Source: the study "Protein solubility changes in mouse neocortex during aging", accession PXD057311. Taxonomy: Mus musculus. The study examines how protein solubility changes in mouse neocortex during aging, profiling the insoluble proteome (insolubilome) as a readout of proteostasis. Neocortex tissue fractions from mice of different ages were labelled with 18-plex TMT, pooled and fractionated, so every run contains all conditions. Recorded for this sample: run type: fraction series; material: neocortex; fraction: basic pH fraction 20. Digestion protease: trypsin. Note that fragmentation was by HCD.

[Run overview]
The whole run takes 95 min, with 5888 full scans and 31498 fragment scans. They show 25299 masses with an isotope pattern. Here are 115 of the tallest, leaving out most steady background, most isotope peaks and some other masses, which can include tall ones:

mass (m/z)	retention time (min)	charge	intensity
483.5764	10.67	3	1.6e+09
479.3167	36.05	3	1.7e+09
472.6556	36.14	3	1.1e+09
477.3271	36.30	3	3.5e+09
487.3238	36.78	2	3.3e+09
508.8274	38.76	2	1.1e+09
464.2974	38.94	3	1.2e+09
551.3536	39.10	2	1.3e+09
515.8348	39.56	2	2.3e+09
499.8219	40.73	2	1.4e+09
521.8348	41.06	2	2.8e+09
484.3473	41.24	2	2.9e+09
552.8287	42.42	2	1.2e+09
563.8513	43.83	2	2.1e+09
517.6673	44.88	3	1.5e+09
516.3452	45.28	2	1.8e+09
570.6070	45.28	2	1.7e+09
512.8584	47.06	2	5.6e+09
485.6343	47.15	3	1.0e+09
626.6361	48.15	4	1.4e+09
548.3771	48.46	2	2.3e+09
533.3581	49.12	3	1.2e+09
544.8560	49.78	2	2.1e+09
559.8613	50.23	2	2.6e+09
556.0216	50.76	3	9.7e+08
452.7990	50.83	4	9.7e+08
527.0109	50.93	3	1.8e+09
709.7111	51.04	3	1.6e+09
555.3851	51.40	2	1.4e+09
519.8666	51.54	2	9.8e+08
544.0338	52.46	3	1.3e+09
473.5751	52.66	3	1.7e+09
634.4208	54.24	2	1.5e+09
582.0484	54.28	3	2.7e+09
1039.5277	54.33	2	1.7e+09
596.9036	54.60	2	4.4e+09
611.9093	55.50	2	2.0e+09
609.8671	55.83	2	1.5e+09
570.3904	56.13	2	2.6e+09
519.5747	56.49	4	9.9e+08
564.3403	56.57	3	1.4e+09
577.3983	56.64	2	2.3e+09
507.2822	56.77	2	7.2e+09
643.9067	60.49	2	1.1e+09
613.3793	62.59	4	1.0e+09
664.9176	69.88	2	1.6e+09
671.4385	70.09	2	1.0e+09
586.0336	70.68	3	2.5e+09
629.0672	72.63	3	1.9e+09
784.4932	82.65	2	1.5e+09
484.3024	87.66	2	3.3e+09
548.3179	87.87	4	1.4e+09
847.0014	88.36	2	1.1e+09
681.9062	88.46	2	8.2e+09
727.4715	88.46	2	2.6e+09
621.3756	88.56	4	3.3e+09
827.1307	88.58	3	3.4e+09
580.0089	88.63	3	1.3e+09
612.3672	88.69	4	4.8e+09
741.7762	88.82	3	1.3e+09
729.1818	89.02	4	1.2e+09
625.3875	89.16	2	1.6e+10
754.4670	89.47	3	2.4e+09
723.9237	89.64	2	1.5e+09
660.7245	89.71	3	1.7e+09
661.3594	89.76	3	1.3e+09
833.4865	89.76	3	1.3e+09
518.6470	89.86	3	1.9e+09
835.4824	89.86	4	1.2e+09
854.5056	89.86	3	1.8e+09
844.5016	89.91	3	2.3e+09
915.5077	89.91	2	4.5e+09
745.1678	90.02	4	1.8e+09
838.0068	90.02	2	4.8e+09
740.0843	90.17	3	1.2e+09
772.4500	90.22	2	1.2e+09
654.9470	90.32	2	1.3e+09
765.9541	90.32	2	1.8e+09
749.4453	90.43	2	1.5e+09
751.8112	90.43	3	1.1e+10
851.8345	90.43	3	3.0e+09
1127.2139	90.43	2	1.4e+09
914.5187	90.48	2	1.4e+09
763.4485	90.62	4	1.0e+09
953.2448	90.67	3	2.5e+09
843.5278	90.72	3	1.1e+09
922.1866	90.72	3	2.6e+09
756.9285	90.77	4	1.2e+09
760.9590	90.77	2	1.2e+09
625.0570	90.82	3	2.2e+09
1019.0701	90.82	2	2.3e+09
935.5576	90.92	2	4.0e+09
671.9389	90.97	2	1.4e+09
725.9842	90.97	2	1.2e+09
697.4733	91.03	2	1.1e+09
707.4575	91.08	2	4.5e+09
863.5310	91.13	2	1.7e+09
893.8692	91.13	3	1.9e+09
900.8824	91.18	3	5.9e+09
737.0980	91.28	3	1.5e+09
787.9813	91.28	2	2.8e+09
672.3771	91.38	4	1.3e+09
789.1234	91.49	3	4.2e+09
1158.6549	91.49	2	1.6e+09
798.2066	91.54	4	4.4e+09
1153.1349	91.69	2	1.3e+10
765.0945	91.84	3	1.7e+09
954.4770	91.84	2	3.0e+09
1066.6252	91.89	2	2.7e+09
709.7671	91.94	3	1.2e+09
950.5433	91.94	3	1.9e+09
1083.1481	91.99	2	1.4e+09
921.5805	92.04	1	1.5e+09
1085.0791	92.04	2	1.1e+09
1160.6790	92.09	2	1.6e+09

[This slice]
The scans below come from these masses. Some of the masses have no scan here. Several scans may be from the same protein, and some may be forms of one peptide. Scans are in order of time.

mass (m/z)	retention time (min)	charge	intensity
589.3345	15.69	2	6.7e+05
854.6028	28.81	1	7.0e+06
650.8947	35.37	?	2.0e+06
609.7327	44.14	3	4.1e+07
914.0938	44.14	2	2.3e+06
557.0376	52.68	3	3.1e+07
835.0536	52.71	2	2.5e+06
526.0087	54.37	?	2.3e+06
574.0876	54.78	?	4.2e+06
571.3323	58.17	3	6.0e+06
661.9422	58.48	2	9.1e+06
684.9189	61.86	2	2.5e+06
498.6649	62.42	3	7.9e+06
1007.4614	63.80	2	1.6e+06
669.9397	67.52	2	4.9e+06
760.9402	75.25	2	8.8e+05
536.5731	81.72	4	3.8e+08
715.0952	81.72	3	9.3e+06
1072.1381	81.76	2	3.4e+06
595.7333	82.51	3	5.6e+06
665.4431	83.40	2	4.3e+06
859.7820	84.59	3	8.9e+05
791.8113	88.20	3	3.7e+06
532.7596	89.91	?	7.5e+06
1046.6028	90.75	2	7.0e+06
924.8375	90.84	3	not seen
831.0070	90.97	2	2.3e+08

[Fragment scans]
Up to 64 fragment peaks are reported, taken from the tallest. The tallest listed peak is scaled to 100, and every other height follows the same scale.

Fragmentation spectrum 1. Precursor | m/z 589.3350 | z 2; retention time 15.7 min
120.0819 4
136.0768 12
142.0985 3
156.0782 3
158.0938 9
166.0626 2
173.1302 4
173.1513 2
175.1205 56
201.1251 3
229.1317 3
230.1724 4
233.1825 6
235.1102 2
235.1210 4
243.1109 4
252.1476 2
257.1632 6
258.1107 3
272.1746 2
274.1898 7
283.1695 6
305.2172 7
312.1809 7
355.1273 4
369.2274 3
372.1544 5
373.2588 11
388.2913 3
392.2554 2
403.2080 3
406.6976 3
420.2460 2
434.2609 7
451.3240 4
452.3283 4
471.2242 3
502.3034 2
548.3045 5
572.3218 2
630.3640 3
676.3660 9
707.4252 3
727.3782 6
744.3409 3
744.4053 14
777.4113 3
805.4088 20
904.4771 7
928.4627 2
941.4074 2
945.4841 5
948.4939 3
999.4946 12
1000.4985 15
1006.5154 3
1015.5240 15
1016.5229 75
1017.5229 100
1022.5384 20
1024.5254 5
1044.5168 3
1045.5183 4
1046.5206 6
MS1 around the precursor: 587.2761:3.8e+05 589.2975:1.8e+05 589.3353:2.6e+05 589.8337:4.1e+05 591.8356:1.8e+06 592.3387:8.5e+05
What it could be:
#1 (+304.21)-ENQEVVR | 0.99
Source protein: Nestin (Nes, Q6P5H2)
Peak identities: 175.12 [y1 +R], 274.19 [y2 +V], 373.26 [y3 +V], 502.30 [y4 +E], 630.36 [y5 +Q], 744.41 [y6 +N], 434.26 [b1 +(+304.21)-E], 548.30 [b2 +N], 676.37 [b3 +Q], 805.41 [b4 +E], 904.48 [b5 +V], 158.09 [y1-NH3], 257.16 [y2-NH3], 727.38 [y6-NH3], 777.41 [a4], 372.15 [NQE internal], 471.22 [NQEV internal], 305.22 [tag ion]

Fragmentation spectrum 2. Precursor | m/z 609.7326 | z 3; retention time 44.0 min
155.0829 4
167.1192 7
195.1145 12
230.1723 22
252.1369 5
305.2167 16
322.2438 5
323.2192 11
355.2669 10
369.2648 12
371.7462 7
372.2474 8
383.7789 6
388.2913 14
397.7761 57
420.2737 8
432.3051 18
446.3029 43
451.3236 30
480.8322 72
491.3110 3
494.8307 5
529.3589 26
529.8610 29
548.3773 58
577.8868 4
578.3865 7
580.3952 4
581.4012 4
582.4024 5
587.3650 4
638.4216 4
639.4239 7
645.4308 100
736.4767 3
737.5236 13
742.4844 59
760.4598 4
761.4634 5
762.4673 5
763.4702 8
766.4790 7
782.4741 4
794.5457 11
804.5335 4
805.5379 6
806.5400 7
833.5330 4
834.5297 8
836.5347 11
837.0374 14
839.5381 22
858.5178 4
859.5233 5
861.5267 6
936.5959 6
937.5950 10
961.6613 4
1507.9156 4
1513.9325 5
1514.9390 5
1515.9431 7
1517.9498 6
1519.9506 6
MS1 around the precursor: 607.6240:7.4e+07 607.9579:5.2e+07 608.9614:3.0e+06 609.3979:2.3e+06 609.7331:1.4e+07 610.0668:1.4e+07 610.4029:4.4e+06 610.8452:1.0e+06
What it could be:
#1 (+304.21)-K(+304.21)GPPPPPPK(+304.21) | 0.99
Source protein: Caskin-1 (Caskin1, Q6P9K8) (or a close relative)
Peak identities: 451.32 [y1 +K(+304.21)], 548.38 [y2 +P], 645.43 [y3 +P], 323.22 [y3++], 742.48 [y4 +P], 371.75 [y4++], 839.54 [y5 +P], 420.27 [y5++], 936.60 [y6 +P], 737.52 [b1 +(+304.21)-K(+304.21)], 369.26 [b1++], 794.55 [b2 +G], 397.78 [b2++], 446.30 [b3++ +P], 494.83 [b4++ +P], 155.08 [GP internal], 167.12 [PP-CO internal], 195.11 [PP internal], 252.14 [GPP internal], 305.22 [tag ion]

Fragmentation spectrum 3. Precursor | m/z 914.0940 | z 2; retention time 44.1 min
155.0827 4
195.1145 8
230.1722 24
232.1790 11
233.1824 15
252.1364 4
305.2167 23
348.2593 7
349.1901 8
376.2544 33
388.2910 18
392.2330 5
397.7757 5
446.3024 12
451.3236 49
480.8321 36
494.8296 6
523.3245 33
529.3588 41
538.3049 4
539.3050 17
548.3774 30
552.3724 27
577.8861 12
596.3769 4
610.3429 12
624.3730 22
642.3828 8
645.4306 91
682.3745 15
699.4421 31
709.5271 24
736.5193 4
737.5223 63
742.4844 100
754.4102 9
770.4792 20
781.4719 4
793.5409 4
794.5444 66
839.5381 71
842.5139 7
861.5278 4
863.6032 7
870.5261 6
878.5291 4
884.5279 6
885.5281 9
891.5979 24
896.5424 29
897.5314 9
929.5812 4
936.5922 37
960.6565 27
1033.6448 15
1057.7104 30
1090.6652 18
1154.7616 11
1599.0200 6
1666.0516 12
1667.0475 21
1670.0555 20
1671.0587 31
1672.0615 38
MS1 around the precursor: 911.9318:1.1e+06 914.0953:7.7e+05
Same neutral mass as scan 2, at another charge and at about the same time. Recurring here: scan 2's b2, b4++, y1, y2, y3, y4, y5 and y6.
What it could be:
#1 (+304.21)-K(+304.21)GPPPPPPK(+304.21) | 0.99
Source protein: Caskin-1 (Caskin1, Q6P9K8) (or a close relative)
Peak identities: 451.32 [y1 +K(+304.21)], 548.38 [y2 +P], 645.43 [y3 +P], 742.48 [y4 +P], 839.54 [y5 +P], 936.59 [y6 +P], 1033.64 [y7 +P], 1090.67 [y8 +G], 737.52 [b1 +(+304.21)-K(+304.21)], 794.54 [b2 +G], 891.60 [b3 +P], 494.83 [b4++ +P], 709.53 [a1], 863.60 [a3], 155.08 [GP internal], 195.11 [PP internal], 252.14 [GPP internal], 349.19 [GPPP internal], 305.22 [tag ion]

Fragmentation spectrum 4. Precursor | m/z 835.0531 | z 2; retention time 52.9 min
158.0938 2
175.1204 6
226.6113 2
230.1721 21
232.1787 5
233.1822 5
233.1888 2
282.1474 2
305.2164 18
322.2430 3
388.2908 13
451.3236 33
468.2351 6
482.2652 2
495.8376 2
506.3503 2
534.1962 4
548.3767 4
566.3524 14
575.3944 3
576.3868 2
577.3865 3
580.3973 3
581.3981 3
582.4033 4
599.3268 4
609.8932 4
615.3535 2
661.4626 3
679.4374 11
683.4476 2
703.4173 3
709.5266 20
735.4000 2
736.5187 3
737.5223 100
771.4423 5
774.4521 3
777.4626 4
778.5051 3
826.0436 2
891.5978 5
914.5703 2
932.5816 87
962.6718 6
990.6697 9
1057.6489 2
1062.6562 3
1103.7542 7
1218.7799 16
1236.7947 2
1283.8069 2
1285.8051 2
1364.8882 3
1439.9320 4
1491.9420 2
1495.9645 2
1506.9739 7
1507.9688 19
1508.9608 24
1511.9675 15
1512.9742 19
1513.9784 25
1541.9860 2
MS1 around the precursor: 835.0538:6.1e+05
What it could be:
#1 (+304.21)-K(+304.21)PGVIDK(+304.21) | 0.90
Source protein: Nuclear pore complex protein Nup93 (Nup93, Q8BJ71)
Peak identities: 451.32 [y1 +K(+304.21)], 566.35 [y2 +D], 679.44 [y3 +I], 778.51 [y4 +V], 932.58 [y6 +PG], 737.52 [b1 +(+304.21)-K(+304.21)], 891.60 [b3 +PG], 990.67 [b4 +V], 495.84 [b4++], 1103.75 [b5 +I], 1218.78 [b6 +D], 609.89 [b6++], 914.57 [y6-H2O], 709.53 [a1], 962.67 [a4], 826.04 [precursor-H2O++], 482.27 [PGVID internal], 305.22 [tag ion]

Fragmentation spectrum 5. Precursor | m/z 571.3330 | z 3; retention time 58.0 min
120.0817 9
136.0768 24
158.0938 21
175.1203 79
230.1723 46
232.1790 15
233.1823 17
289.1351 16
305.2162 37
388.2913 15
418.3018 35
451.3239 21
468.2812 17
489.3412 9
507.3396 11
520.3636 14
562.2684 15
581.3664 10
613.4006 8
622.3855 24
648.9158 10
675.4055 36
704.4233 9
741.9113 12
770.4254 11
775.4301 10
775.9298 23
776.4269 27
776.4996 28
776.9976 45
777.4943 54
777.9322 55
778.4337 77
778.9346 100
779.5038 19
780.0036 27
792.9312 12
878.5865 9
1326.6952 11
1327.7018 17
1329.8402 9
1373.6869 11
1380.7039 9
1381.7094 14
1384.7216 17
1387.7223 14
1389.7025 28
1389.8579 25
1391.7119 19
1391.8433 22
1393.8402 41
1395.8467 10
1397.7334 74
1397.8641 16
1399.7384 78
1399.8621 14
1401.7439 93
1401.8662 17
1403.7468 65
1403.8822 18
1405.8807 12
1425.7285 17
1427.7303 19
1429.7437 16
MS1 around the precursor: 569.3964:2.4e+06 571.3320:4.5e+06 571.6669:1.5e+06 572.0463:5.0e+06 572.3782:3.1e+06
What it could be:
#1 (+304.21)-YIK(+304.21)ETYMR | 0.90
Source protein: Peroxisomal acyl-coenzyme A oxidase 1 (Acox1, Q9R0H0)
Peak identities: 175.12 [y1 +R], 468.28 [b1 +(+304.21)-Y], 581.37 [b2 +I], 507.34 [b3++ +K(+304.21)], 622.39 [b5++ +ET], 158.09 [y1-NH3], 289.14 [y2-NH3], 136.08 [imm(Y)], 305.22 [tag ion]

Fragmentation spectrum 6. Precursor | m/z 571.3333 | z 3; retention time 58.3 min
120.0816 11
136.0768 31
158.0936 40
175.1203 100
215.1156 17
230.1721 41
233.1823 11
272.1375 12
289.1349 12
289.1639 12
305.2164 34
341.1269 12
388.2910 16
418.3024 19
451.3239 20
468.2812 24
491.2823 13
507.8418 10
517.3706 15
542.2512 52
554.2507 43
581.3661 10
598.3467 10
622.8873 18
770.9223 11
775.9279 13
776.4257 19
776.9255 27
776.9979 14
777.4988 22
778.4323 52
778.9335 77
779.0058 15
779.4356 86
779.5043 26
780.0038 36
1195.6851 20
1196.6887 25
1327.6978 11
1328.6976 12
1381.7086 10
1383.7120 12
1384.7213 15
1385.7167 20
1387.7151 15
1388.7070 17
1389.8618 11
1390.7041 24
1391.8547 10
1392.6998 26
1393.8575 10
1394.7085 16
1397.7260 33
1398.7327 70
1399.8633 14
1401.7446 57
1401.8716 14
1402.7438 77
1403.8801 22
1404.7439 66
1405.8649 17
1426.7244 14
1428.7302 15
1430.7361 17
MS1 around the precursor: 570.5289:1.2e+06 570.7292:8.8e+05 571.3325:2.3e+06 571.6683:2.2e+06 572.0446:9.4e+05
Same precursor as scan 5 and at about the same time. Recurring here: that scan's b1, b2 and y1.
What it could be:
#1 (+304.21)-YIK(+304.21)ETYMR | 0.85
Source protein: Peroxisomal acyl-coenzyme A oxidase 1 (Acox1, Q9R0H0)
Peak identities: 175.12 [y1 +R], 468.28 [b1 +(+304.21)-Y], 581.37 [b2 +I], 158.09 [y1-NH3], 289.13 [y2-NH3], 136.08 [imm(Y)], 305.22 [tag ion]

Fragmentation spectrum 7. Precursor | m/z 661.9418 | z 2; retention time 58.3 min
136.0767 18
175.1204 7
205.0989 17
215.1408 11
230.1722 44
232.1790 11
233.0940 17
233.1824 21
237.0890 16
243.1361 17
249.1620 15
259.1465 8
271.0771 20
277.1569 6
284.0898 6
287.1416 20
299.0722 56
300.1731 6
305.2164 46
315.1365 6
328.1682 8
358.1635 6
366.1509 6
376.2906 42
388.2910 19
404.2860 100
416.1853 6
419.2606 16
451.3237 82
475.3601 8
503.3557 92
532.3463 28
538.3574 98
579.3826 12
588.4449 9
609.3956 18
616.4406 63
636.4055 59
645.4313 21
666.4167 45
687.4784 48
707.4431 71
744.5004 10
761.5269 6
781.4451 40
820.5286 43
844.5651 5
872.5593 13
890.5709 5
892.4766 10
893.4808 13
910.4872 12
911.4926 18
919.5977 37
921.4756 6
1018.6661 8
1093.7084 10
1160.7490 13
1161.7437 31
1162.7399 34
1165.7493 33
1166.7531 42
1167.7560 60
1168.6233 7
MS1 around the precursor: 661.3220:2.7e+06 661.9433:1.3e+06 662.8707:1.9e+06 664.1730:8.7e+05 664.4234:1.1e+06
What it could be:
#1 (+304.21)-VVIAGQK(+304.21) | 0.98
Source protein: CAP-Gly domain-containing linker protein 4 (Clip4, Q8CI96)
Peak identities: 451.32 [y1 +K(+304.21)], 579.38 [y2 +Q], 636.41 [y3 +G], 707.44 [y4 +A], 820.53 [y5 +I], 919.60 [y6 +V], 404.29 [b1 +(+304.21)-V], 503.36 [b2 +V], 616.44 [b3 +I], 687.48 [b4 +A], 744.50 [b5 +G], 872.56 [b6 +Q], 376.29 [a1], 475.36 [a2], 588.44 [a3], 844.57 [a6], 305.22 [tag ion]

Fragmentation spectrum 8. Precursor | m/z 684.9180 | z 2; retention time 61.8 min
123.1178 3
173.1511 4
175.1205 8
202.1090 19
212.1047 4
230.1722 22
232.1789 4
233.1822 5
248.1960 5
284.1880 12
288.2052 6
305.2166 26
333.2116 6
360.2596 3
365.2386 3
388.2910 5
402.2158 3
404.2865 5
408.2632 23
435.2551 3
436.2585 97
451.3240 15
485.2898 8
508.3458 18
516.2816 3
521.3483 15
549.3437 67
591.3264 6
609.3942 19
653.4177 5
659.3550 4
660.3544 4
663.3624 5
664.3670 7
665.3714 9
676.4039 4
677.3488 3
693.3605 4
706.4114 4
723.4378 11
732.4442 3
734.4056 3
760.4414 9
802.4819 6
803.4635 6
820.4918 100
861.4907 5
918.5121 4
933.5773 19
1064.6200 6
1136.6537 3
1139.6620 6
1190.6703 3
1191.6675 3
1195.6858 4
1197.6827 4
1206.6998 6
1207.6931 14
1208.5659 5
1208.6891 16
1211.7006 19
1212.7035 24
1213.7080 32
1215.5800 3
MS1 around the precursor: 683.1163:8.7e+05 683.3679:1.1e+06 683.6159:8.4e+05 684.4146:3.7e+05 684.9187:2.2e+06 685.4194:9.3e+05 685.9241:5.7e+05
What it could be:
#1 (+304.21)-MLPNTGK(+304.21) | 0.99
Source protein: Hydroxysteroid dehydrogenase-like protein 2 (Hsdl2, Q2TPA8)
Peak identities: 451.32 [y1 +K(+304.21)], 508.35 [y2 +G], 609.39 [y3 +T], 723.44 [y4 +N], 820.49 [y5 +P], 933.58 [y6 +L], 436.26 [b1 +(+304.21)-M], 549.34 [b2 +L], 760.44 [b4 +PN], 861.49 [b5 +T], 918.51 [b6 +G], 706.41 [y4-NH3], 802.48 [y5-H2O], 803.46 [y5-NH3], 408.26 [a1], 521.35 [a2], 732.44 [a4], 676.40 [precursor-NH3++], 212.10 [PN internal], 305.22 [tag ion]

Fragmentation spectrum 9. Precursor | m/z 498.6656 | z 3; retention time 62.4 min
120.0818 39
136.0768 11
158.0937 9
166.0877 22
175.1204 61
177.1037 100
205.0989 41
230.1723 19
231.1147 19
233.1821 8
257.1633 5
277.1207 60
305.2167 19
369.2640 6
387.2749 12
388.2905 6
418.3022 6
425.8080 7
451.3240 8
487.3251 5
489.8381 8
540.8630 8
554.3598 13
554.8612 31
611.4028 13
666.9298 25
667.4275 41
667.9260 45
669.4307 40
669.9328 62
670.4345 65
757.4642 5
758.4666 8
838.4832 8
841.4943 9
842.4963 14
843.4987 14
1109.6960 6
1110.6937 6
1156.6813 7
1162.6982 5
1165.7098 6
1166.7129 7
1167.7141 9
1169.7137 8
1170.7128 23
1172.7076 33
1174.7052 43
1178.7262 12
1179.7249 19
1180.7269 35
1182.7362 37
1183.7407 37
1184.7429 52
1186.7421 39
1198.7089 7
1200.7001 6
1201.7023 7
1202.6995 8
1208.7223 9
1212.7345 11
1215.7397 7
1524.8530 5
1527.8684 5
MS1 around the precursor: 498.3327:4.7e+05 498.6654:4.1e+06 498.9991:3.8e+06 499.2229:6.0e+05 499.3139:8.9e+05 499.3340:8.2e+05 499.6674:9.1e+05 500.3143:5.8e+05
What it could be:
#1 (+304.21)-K(+304.21)LQELVR | 0.85
#2 (+304.21)-K(+304.21)QLEVIR | 0.05
The fragments do not clearly separate these candidates.
Source protein: Stabilin-1 (Stab1, Q8R4Y4) (or a close relative)
Peak identities, taking the likeliest candidate: 175.12 [y1 +R], 387.27 [y3 +LV], 757.46 [y6 +LQE], 369.26 [b1++ +(+304.21)-K(+304.21)], 425.81 [b2++ +L], 489.84 [b3++ +Q], 554.36 [b4++ +E], 158.09 [y1-NH3], 257.16 [y2-NH3], 305.22 [tag ion]

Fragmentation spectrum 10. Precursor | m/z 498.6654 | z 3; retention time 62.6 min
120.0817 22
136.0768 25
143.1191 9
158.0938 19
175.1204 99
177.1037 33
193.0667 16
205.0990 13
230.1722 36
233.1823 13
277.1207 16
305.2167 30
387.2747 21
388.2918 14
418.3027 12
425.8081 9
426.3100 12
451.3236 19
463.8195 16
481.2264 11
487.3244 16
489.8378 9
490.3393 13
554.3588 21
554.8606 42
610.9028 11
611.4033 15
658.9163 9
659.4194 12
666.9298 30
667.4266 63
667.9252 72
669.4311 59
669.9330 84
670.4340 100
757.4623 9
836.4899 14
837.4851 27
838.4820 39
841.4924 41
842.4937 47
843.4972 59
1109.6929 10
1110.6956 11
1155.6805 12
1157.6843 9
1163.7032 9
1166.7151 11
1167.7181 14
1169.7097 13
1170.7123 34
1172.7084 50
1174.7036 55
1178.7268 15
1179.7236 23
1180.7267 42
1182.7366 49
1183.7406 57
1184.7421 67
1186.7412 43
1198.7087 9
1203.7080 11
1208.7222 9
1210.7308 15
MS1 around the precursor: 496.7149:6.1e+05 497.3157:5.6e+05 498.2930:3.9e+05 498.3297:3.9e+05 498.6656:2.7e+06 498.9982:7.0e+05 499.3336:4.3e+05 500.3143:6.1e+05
The same precursor as scan 9 and at about the same time. Shared peaks include that scan's b2++, b3++, b4++, y1, y3 and y6.
What it could be:
#1 (+304.21)-K(+304.21)LQELVR | 0.80
#2 (+304.21)-K(+304.21)QLEVIR | 0.05
The fragments do not clearly separate these candidates.
Source protein: Stabilin-1 (Stab1, Q8R4Y4) (or a close relative), if the peptide is right
Peak identities, taking the likeliest candidate: 175.12 [y1 +R], 387.27 [y3 +LV], 757.46 [y6 +LQE], 425.81 [b2++ +(+304.21)-K(+304.21)L], 489.84 [b3++ +Q], 554.36 [b4++ +E], 610.90 [b5++ +L], 158.09 [y1-NH3], 305.22 [tag ion], 611.40 [b5++ isotope]

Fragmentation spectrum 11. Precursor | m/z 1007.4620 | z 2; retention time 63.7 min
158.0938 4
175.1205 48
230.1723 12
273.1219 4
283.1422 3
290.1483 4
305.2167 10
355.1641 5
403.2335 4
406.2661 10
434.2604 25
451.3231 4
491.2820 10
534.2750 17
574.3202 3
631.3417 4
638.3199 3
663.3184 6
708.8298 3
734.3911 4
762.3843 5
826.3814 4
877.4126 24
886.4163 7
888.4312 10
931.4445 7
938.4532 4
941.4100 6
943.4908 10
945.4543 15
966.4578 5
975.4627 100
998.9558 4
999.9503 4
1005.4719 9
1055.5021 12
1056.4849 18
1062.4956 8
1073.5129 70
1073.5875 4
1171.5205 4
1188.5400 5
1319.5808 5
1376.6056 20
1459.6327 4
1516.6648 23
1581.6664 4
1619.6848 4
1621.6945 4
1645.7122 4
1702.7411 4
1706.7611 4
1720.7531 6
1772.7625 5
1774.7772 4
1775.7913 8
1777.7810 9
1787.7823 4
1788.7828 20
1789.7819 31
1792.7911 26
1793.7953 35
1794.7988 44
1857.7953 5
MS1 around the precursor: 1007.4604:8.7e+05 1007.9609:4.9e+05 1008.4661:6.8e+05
What it could be:
#1 (+304.21)-EGM(+15.99)GMDQGPQEMIDR | 0.99
Source protein: MAP kinase-activating death domain protein (Madd, Q80U28)
Peak identities: 175.12 [y1 +R], 290.15 [y2 +D], 403.23 [y3 +I], 534.28 [y4 +M], 663.32 [y5 +E], 888.43 [y7 +PQ], 945.45 [y8 +G], 1073.51 [y9 +Q], 1188.54 [y10 +D], 1319.58 [y11 +M], 1376.61 [y12 +G], 434.26 [b1 +(+304.21)-E], 491.28 [b2 +G], 638.32 [b3 +M(+15.99)], 826.38 [b5 +GM], 941.41 [b6 +D], 158.09 [y1-NH3], 273.12 [y2-NH3], 1055.50 [y9-H2O], 1056.48 [y9-NH3], 1171.52 [y10-NH3], 1459.63 [y13-CH4SO], 1516.66 [y14-CH4SO], 574.32 [b3-CH4SO], 631.34 [b4-CH4SO], 762.38 [b5-CH4SO], 877.41 [b6-CH4SO], 1005.47 [b7-CH4SO], 1062.50 [b8-CH4SO], 1706.76 [b13-H2O], 406.27 [a1], 975.46 [precursor-CH4SO++], 998.96 [precursor-NH3++], 283.14 [QGP internal], 355.16 [PQE internal], 305.22 [tag ion]

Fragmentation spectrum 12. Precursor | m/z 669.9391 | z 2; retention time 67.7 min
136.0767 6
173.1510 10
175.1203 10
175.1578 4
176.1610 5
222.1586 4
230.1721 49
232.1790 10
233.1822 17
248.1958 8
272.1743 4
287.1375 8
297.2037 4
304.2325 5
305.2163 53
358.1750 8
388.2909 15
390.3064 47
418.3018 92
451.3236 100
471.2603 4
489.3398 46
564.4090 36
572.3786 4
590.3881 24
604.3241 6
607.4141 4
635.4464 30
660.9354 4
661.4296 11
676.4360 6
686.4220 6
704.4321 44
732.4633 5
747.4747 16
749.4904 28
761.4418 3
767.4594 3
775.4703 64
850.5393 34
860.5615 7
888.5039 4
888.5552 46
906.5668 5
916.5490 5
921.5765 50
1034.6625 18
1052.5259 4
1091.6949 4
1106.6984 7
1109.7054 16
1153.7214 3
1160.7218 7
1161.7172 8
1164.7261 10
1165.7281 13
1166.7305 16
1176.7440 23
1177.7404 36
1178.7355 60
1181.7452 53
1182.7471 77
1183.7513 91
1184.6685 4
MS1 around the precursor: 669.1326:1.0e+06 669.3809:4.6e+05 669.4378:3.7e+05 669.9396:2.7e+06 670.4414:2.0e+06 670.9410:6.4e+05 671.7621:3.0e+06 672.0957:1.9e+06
What it could be:
#1 (+304.21)-IATNALK(+304.21) | 0.98
Source protein: 2',5'-phosphodiesterase 12 (Pde12, Q3TIU4)
Peak identities: 451.32 [y1 +K(+304.21)], 564.41 [y2 +L], 635.45 [y3 +A], 749.49 [y4 +N], 850.54 [y5 +T], 921.58 [y6 +A], 418.30 [b1 +(+304.21)-I], 489.34 [b2 +A], 590.39 [b3 +T], 704.43 [b4 +N], 775.47 [b5 +A], 888.56 [b6 +L], 732.46 [y4-NH3], 572.38 [b3-H2O], 686.42 [b4-H2O], 390.31 [a1], 676.44 [a4], 747.47 [a5], 860.56 [a6], 660.94 [precursor-H2O++], 661.43 [precursor-NH3++], 287.14 [ATN internal], 358.18 [ATNA internal], 305.22 [tag ion]

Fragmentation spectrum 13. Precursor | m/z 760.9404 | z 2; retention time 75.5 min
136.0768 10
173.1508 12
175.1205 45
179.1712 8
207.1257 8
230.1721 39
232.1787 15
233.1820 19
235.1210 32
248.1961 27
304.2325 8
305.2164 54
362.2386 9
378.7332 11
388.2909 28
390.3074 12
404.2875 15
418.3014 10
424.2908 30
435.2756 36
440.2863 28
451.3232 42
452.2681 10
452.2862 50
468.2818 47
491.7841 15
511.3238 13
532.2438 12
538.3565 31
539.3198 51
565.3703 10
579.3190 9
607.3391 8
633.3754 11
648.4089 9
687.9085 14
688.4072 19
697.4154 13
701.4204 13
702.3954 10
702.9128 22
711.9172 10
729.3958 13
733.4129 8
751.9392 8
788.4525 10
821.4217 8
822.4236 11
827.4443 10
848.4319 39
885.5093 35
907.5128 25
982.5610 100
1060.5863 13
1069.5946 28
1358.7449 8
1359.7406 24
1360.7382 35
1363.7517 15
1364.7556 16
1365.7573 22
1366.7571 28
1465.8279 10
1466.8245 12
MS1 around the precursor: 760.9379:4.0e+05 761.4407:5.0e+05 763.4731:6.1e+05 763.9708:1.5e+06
What it could be:
#1 (+304.21)-FSPPSYSK(+304.21) | 0.99
Source protein: Probable phospholipid-transporting ATPase IIA (Atp9a, O70228)
Peak identities: 451.32 [y1 +K(+304.21)], 538.36 [y2 +S], 701.42 [y3 +Y], 788.45 [y4 +S], 885.51 [y5 +P], 982.56 [y6 +P], 491.78 [y6++], 1069.59 [y7 +S], 452.29 [b1 +(+304.21)-F], 539.32 [b2 +S], 424.29 [a1], 511.32 [a2], 751.94 [precursor-H2O++], 532.24 [PPSYS internal], 136.08 [imm(Y)], 305.22 [tag ion]
Likely co-fragmented peptide: (+304.21)-YPHLGQK(+304.21)PGGSDFLR, 3+, precursor 760.77. Ions: 175.12 [y1], 435.28 [y3], 702.40 [b3], 848.43 [y8], 1465.83 [y11]

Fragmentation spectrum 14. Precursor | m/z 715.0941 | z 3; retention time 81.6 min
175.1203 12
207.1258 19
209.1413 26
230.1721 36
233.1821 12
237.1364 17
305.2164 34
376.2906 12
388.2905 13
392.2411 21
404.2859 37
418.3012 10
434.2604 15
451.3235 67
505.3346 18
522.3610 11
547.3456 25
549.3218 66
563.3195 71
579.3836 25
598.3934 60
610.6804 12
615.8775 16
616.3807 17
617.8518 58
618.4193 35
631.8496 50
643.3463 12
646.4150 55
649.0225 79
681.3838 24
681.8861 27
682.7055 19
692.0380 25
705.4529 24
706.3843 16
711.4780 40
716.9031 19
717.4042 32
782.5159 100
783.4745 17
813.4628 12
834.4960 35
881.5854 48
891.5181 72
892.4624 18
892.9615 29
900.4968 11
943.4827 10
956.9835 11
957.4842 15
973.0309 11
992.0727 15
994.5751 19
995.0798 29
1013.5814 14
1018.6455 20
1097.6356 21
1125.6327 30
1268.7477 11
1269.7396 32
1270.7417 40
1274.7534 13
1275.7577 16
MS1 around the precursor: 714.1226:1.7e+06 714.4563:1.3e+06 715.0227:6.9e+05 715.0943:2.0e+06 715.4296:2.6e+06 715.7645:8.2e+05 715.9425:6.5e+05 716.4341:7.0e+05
What it could be:
#1 (+304.21)-VTLSEGPHHVALFK(+304.21) | 0.99
Source protein: Dynamin-like GTPase OPA1, mitochondrial (Opa1, P58281)
Peak identities: 451.32 [y1 +K(+304.21)], 598.39 [y2 +F], 711.48 [y3 +L], 782.52 [y4 +A], 881.59 [y5 +V], 1018.65 [y6 +H], 404.29 [b1 +(+304.21)-V], 505.33 [b2 +T], 618.42 [b3 +L], 705.45 [b4 +S], 834.50 [b5 +E], 891.52 [b6 +G], 1125.63 [b8 +PH], 563.32 [b8++], 631.85 [b9++ +H], 681.38 [b10++ +V], 716.90 [b11++ +A], 376.29 [a1], 1097.64 [a8], 209.14 [HV-CO internal], 237.14 [HV internal], 305.22 [tag ion], 681.89 [b10++ isotope], 717.40 [b11++ isotope]

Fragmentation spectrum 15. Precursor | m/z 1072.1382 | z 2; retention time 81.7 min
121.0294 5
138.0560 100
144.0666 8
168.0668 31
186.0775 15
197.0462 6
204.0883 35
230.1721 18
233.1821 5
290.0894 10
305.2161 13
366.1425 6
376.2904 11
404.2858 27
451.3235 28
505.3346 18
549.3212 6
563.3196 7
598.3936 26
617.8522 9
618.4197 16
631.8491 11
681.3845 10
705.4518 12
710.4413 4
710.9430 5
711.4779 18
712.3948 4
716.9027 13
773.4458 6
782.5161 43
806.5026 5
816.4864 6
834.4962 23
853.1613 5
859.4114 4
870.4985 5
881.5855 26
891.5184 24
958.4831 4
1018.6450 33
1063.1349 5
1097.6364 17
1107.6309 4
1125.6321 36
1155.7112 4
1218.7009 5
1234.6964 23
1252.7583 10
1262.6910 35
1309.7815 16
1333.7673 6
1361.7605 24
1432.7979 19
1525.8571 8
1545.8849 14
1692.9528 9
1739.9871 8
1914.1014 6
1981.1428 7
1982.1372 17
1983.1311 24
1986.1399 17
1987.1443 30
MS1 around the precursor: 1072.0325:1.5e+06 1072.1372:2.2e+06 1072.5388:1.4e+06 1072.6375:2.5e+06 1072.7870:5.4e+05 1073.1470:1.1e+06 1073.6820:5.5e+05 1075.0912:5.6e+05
The same neutral mass as scan 14, in a different charge state and at about the same time. The peaks in common include scan 14's b10++, b11++, y1, y2, y3, y4, y5 and y6.
What it could be:
#1 (+304.21)-VTLSEGPHHVALFK(+304.21) | 0.99
Source protein: Dynamin-like GTPase OPA1, mitochondrial (Opa1, P58281)
Peak identities: 451.32 [y1 +K(+304.21)], 598.39 [y2 +F], 711.48 [y3 +L], 782.52 [y4 +A], 881.59 [y5 +V], 1018.65 [y6 +H], 1155.71 [y7 +H], 1252.76 [y8 +P], 1309.78 [y9 +G], 1525.86 [y11 +SE], 1739.99 [y13 +TL], 870.50 [y13++], 404.29 [b1 +(+304.21)-V], 505.33 [b2 +T], 618.42 [b3 +L], 705.45 [b4 +S], 834.50 [b5 +E], 891.52 [b6 +G], 1125.63 [b8 +PH], 563.32 [b8++], 1262.69 [b9 +H], 631.85 [b9++], 1361.76 [b10 +V], 681.38 [b10++], 1432.80 [b11 +A], 716.90 [b11++], 1545.88 [b12 +L], 773.45 [b12++], 1692.95 [b13 +F], 816.49 [b5-H2O], 1107.63 [b8-H2O], 376.29 [a1], 806.50 [a5], 1097.64 [a8], 1234.70 [a9], 1333.77 [a10], 1063.13 [precursor-H2O++], 305.22 [tag ion]

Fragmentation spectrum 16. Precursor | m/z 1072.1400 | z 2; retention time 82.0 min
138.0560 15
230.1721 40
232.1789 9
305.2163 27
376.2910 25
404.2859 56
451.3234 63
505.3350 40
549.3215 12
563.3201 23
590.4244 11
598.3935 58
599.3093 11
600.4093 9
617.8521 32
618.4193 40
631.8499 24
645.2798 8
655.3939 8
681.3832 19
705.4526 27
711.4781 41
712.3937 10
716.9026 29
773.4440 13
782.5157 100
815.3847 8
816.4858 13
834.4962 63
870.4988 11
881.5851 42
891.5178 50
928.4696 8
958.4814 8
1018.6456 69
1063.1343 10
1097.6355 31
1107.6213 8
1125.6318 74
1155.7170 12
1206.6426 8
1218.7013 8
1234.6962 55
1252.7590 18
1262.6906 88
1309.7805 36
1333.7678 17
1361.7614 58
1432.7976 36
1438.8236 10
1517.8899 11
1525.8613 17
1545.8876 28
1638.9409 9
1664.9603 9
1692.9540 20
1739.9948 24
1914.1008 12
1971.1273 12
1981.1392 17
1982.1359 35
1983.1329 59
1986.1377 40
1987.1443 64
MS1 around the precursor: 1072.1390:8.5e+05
Same precursor as scan 15 and at about the same time. The peaks in common include that scan's y4, y5, y6, y8, y9, y11, y13 and y13++.
What it could be:
#1 (+304.21)-VTLSEGPHHVALFK(+304.21) | 0.99
Source protein: Dynamin-like GTPase OPA1, mitochondrial (Opa1, P58281)
Peak identities: 451.32 [y1 +K(+304.21)], 598.39 [y2 +F], 711.48 [y3 +L], 782.52 [y4 +A], 881.59 [y5 +V], 1018.65 [y6 +H], 1252.76 [y8 +PH], 1309.78 [y9 +G], 655.39 [y9++], 1438.82 [y10 +E], 1525.86 [y11 +S], 1638.94 [y12 +L], 1739.99 [y13 +T], 870.50 [y13++], 404.29 [b1 +(+304.21)-V], 505.34 [b2 +T], 618.42 [b3 +L], 705.45 [b4 +S], 834.50 [b5 +E], 891.52 [b6 +G], 1125.63 [b8 +PH], 563.32 [b8++], 1262.69 [b9 +H], 631.85 [b9++], 1361.76 [b10 +V], 681.38 [b10++], 1432.80 [b11 +A], 716.90 [b11++], 1545.89 [b12 +L], 773.44 [b12++], 1692.95 [b13 +F], 600.41 [b3-H2O], 816.49 [b5-H2O], 1107.62 [b8-H2O], 376.29 [a1], 590.42 [a3], 1097.64 [a8], 1234.70 [a9], 1333.77 [a10], 1517.89 [a12], 1664.96 [a13], 1063.13 [precursor-H2O++], 305.22 [tag ion]

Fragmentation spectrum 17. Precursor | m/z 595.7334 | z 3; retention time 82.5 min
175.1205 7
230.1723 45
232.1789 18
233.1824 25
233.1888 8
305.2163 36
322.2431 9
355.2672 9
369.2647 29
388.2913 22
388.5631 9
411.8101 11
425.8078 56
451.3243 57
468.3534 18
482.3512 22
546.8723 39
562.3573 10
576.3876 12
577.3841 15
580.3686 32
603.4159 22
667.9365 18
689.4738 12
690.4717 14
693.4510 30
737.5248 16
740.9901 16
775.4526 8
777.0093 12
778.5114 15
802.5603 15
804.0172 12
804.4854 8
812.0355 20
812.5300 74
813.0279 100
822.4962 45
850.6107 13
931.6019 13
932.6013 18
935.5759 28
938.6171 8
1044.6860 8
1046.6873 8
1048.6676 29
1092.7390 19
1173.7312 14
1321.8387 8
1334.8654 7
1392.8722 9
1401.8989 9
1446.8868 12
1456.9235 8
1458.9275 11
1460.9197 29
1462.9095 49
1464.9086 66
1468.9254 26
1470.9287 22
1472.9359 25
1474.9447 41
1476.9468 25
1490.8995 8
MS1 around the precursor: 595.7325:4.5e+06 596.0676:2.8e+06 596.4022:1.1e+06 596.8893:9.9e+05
What it could be:
#1 (+304.21)-K(+304.21)IIELEK(+304.21) | 0.50
#2 (+304.21)-K(+304.21)LLELEK(+304.21) | 0.50
The sequence fits with Ile and with Leu.
Source protein: CAP-Gly domain-containing linker protein 1 (Clip1, Q922J3) (or a close relative)
Peak identities, taking the likeliest candidate: 451.32 [y1 +K(+304.21)], 580.37 [y2 +E], 693.45 [y3 +L], 822.50 [y4 +E], 935.58 [y5 +I], 1048.67 [y6 +I], 737.52 [b1 +(+304.21)-K(+304.21)], 369.26 [b1++], 850.61 [b2 +I], 425.81 [b2++], 482.35 [b3++ +I], 1092.74 [b4 +E], 546.87 [b4++], 603.42 [b5++ +L], 1334.87 [b6 +E], 667.94 [b6++], 562.36 [y2-H2O], 804.49 [y4-H2O], 305.22 [tag ion]

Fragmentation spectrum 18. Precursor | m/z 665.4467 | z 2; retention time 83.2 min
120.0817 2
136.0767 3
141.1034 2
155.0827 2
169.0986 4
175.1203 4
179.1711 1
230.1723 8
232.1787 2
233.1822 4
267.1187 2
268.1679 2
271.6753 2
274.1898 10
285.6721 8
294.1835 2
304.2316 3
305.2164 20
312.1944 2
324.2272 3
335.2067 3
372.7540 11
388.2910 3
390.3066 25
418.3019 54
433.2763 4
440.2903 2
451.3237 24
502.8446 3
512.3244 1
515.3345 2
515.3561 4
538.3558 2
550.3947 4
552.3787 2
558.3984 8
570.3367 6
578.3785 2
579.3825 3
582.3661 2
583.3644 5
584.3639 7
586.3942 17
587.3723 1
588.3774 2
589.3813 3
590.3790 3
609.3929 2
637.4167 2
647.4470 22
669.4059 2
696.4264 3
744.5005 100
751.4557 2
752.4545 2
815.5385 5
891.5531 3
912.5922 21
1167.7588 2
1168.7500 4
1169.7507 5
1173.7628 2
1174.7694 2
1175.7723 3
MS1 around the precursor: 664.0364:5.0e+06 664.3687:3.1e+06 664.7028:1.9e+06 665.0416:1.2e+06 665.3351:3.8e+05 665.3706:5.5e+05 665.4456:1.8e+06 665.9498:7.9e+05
What it could be:
#1 (+304.21)-LPAPPVK(+304.21) | 0.98
Source protein: Rab effector MyRIP (Myrip, Q8K3I4)
Peak identities: 451.32 [y1 +K(+304.21)], 550.39 [y2 +V], 647.45 [y3 +P], 744.50 [y4 +P], 372.75 [y4++], 815.54 [y5 +A], 912.59 [y6 +P], 418.30 [b1 +(+304.21)-L], 515.36 [b2 +P], 586.39 [b3 +A], 390.31 [a1], 558.40 [a3], 141.10 [PA-CO internal], 169.10 [PA internal], 294.18 [PPV internal], 305.22 [tag ion]

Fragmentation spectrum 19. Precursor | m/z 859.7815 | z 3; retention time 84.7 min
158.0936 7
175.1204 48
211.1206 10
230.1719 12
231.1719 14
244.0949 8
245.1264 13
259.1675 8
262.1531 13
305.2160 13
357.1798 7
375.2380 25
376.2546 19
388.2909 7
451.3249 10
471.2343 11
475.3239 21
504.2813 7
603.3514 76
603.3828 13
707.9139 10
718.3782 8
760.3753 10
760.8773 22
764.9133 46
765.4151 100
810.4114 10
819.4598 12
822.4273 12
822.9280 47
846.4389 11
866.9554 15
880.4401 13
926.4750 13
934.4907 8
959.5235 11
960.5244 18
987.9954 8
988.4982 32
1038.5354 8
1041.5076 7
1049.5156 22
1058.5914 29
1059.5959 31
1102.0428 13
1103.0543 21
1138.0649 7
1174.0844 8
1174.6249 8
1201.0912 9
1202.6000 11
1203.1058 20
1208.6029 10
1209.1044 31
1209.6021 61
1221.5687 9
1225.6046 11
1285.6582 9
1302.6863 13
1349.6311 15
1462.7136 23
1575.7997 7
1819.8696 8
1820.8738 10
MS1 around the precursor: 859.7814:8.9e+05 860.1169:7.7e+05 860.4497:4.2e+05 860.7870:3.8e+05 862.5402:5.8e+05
What it could be:
#1 (+304.21)-AVQSEDDARQDVIQDVEISR | 0.99
Source protein: MAP kinase-activating death domain protein (Madd, Q80U28)
Peak identities: 175.12 [y1 +R], 262.15 [y2 +S], 375.24 [y3 +I], 504.28 [y4 +E], 603.35 [y5 +V], 718.38 [y6 +D], 846.44 [y7 +Q], 959.52 [y8 +I], 1058.59 [y9 +V], 764.91 [y13++], 822.43 [y14++ +D], 376.25 [b1 +(+304.21)-A], 475.32 [b2 +V], 603.38 [b3 +Q], 819.46 [b5 +SE], 934.49 [b6 +D], 1049.52 [b7 +D], 760.38 [b11++], 988.00 [b15++], 1102.04 [b17++ +VE], 158.09 [y1-NH3], 245.13 [y2-NH3], 357.18 [IQD internal], 471.23 [DARQ internal], 305.22 [tag ion], 1059.60 [y9 isotope]

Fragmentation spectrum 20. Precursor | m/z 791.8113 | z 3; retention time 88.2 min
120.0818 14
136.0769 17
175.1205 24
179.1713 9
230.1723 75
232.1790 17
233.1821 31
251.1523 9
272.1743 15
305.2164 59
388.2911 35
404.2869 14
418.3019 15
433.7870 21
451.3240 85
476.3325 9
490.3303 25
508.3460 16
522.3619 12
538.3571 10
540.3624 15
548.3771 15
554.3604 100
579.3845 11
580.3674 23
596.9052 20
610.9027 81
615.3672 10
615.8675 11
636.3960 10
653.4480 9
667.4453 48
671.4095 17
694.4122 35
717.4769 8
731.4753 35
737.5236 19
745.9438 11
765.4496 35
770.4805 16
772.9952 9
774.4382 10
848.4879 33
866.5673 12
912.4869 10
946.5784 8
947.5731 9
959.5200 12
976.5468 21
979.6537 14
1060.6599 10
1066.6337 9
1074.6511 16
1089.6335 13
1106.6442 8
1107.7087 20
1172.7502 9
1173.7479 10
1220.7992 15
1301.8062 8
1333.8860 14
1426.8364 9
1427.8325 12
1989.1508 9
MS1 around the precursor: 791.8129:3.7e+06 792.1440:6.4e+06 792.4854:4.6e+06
What it could be:
#1 (+304.21)-K(+304.21)EIQLLQM(+15.99)ANEK(+304.21) | 0.99
Source protein: TBC1 domain family member 24 (Tbc1d24, Q3UUG6)
Peak identities: 451.32 [y1 +K(+304.21)], 580.37 [y2 +E], 694.41 [y3 +N], 765.45 [y4 +A], 912.49 [y5 +M(+15.99)], 737.52 [b1 +(+304.21)-K(+304.21)], 866.57 [b2 +E], 433.79 [b2++], 979.65 [b3 +I], 490.33 [b3++], 1107.71 [b4 +Q], 554.36 [b4++], 1220.80 [b5 +L], 610.90 [b5++], 1333.89 [b6 +L], 667.45 [b6++], 731.48 [b7++ +Q], 848.49 [y5-CH4SO], 976.55 [y6-CH4SO], 1089.63 [y7-CH4SO], 770.48 [precursor-CH4SO+++], 305.22 [tag ion]

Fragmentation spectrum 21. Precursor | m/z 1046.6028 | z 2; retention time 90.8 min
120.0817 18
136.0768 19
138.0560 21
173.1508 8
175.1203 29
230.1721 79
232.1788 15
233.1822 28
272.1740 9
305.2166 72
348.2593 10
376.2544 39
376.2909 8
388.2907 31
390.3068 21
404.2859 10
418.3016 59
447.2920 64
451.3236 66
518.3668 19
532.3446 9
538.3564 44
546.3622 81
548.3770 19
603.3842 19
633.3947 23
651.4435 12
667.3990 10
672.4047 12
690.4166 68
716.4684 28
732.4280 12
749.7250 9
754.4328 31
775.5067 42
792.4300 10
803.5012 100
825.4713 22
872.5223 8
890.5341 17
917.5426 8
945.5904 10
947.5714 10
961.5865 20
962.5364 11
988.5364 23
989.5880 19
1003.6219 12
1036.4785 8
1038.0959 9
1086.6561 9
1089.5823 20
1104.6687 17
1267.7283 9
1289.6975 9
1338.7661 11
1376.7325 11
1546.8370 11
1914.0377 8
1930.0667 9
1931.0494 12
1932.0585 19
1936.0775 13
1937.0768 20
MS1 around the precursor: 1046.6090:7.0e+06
What it could be:
#1 (+304.21)-LQGLSSLTYASESK(+304.21) | 0.99
Source protein: Tetratricopeptide repeat protein 39C (Ttc39c, Q8VE09)
Peak identities: 451.32 [y1 +K(+304.21)], 538.36 [y2 +S], 667.40 [y3 +E], 754.43 [y4 +S], 825.47 [y5 +A], 988.54 [y6 +Y], 1089.58 [y7 +T], 1289.70 [y9 +SL], 1376.73 [y10 +S], 1546.84 [y12 +GL], 418.30 [b1 +(+304.21)-L], 546.36 [b2 +Q], 603.38 [b3 +G], 716.47 [b4 +L], 803.50 [b5 +S], 890.53 [b6 +S], 1003.62 [b7 +L], 1104.67 [b8 +T], 1267.73 [b9 +Y], 1338.77 [b10 +A], 872.52 [b6-H2O], 1086.66 [b8-H2O], 390.31 [a1], 518.37 [a2], 775.51 [a5], 1038.10 [precursor-NH3++], 136.08 [imm(Y)], 305.22 [tag ion]

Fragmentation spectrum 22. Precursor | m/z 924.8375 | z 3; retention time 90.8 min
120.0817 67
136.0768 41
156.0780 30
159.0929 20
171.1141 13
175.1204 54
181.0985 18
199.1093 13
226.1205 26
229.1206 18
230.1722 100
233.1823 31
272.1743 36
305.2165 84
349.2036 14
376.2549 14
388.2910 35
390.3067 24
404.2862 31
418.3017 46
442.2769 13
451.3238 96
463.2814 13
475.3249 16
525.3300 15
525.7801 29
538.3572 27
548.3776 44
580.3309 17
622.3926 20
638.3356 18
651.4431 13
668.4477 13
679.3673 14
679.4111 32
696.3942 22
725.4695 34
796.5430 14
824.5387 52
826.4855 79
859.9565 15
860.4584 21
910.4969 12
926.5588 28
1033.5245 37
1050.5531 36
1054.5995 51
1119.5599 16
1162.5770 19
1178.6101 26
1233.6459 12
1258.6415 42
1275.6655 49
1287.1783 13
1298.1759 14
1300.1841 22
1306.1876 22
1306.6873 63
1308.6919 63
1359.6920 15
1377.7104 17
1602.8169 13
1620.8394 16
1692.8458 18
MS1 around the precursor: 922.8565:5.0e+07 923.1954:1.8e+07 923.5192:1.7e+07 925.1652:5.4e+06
What it could be:
#1 (+304.21)-LGFGFVEVGSVTPQPQEGNPRPR | 0.99
Source protein: Dihydroorotate dehydrogenase (quinone), mitochondrial (Dhodh, O35435)
Peak identities: 175.12 [y1 +R], 272.17 [y2 +P], 525.33 [y4 +PR], 696.39 [y6 +GN], 1050.55 [y9 +PQE], 525.78 [y9++], 1178.61 [y10 +Q], 1275.67 [y11 +P], 638.34 [y11++], 859.96 [y16++], 418.30 [b1 +(+304.21)-L], 475.32 [b2 +G], 622.39 [b3 +F], 679.41 [b4 +G], 826.49 [b5 +F], 1054.60 [b7 +VE], 679.37 [y6-NH3], 1033.52 [y9-NH3], 1258.64 [y11-NH3], 1359.69 [y12-NH3], 1602.82 [y15-NH3], 390.31 [a1], 120.08 [imm(F)], 305.22 [tag ion], 860.46 [y16++ isotope]

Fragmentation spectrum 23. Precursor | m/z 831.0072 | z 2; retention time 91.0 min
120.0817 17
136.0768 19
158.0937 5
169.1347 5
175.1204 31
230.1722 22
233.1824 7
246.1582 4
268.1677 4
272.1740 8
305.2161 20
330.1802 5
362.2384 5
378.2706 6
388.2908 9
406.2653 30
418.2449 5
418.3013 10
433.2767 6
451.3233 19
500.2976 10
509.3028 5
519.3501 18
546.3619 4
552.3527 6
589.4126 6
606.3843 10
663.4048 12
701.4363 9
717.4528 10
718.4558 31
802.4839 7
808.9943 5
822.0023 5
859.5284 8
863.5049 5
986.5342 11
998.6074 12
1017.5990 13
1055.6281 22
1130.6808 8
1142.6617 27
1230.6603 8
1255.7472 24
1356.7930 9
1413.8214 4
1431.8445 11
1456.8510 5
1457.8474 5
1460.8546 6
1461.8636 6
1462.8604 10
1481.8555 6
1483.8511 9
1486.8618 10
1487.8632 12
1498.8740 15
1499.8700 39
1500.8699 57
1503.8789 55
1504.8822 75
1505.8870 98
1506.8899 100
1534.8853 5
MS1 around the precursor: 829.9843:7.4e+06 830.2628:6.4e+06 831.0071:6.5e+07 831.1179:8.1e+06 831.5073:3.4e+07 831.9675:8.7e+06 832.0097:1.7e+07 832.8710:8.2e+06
What it could be:
#1 (+304.21)-TLSGPVTGLLATAR | 0.99
Source protein: Caskin-1 (Caskin1, Q6P9K8)
Peak identities: 175.12 [y1 +R], 246.16 [y2 +A], 418.24 [y4 +AT], 701.44 [y7 +GLL], 802.48 [y8 +T], 998.61 [y10 +PV], 1055.63 [y11 +G], 1142.66 [y12 +S], 1255.75 [y13 +L], 406.27 [b1 +(+304.21)-T], 519.35 [b2 +L], 606.38 [b3 +S], 663.40 [b4 +G], 859.53 [b6 +PV], 1017.60 [b8 +TG], 1130.68 [b9 +L], 158.09 [y1-NH3], 330.18 [y3-NH3], 378.27 [a1], 822.00 [precursor-H2O++], 305.22 [tag ion]

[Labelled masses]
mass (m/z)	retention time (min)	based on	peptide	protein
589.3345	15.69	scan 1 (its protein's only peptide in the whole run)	(+304.21)-ENQEVVR	Nes (rests on one peptide)
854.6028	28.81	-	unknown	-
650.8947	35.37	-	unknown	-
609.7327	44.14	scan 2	(+304.21)-K(+304.21)GPPPPPPK(+304.21)	Caskin1 (or a close relative)
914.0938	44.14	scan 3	(+304.21)-K(+304.21)GPPPPPPK(+304.21)	Caskin1 (or a close relative)
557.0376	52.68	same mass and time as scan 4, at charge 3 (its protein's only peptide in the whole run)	(+304.21)-K(+304.21)PGVIDK(+304.21)	Nup93 (rests on one peptide)
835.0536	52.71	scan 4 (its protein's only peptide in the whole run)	(+304.21)-K(+304.21)PGVIDK(+304.21)	Nup93 (rests on one peptide)
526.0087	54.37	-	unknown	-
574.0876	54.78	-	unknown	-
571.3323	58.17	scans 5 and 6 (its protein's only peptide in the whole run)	(+304.21)-YIK(+304.21)ETYMR	Acox1 (rests on one peptide)
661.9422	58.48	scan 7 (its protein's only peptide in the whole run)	(+304.21)-VVIAGQK(+304.21)	Clip4 (rests on one peptide)
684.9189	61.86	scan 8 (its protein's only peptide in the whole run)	(+304.21)-MLPNTGK(+304.21)	Hsdl2 (rests on one peptide)
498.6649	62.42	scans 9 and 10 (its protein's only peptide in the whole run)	(+304.21)-K(+304.21)LQELVR	Stab1 (or a close relative) (rests on one peptide)
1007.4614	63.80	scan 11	(+304.21)-EGM(+15.99)GMDQGPQEMIDR	Madd
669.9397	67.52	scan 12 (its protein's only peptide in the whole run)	(+304.21)-IATNALK(+304.21)	Pde12 (rests on one peptide)
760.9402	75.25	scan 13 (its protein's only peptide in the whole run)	(+304.21)-FSPPSYSK(+304.21)	Atp9a (rests on one peptide)
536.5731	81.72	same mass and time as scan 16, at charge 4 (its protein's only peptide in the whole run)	(+304.21)-VTLSEGPHHVALFK(+304.21)	Opa1 (rests on one peptide)
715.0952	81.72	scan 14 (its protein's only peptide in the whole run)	(+304.21)-VTLSEGPHHVALFK(+304.21)	Opa1 (rests on one peptide)
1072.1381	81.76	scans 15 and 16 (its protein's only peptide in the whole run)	(+304.21)-VTLSEGPHHVALFK(+304.21)	Opa1 (rests on one peptide)
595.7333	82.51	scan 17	(+304.21)-K(+304.21)IIELEK(+304.21) (I or L uncertain)	Clip1 (or a close relative)
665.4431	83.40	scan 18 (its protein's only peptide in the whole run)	(+304.21)-LPAPPVK(+304.21)	Myrip (rests on one peptide)
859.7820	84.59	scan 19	(+304.21)-AVQSEDDARQDVIQDVEISR	Madd
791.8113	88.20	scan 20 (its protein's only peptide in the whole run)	(+304.21)-K(+304.21)EIQLLQM(+15.99)ANEK(+304.21)	Tbc1d24 (rests on one peptide)
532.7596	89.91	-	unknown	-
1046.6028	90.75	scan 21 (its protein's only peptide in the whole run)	(+304.21)-LQGLSSLTYASESK(+304.21)	Ttc39c (rests on one peptide)
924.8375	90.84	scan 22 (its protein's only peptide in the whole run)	(+304.21)-LGFGFVEVGSVTPQPQEGNPRPR	Dhodh (rests on one peptide)
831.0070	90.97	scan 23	(+304.21)-TLSGPVTGLLATAR	Caskin1

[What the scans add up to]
- Scans 2, 3 and 23: 2 peptides of Caskin-1 (Caskin1, Q6P9K8). These scans cover residues 945-953 and 1067-1080 of its 1431 residues. 1 of the peptides could also come from a close relative.
- Scans 11 and 19: 2 peptides of MAP kinase-activating death domain protein (Madd, Q80U28). These scans cover residues 985-1004 and 1333-1347 of its 1577 residues.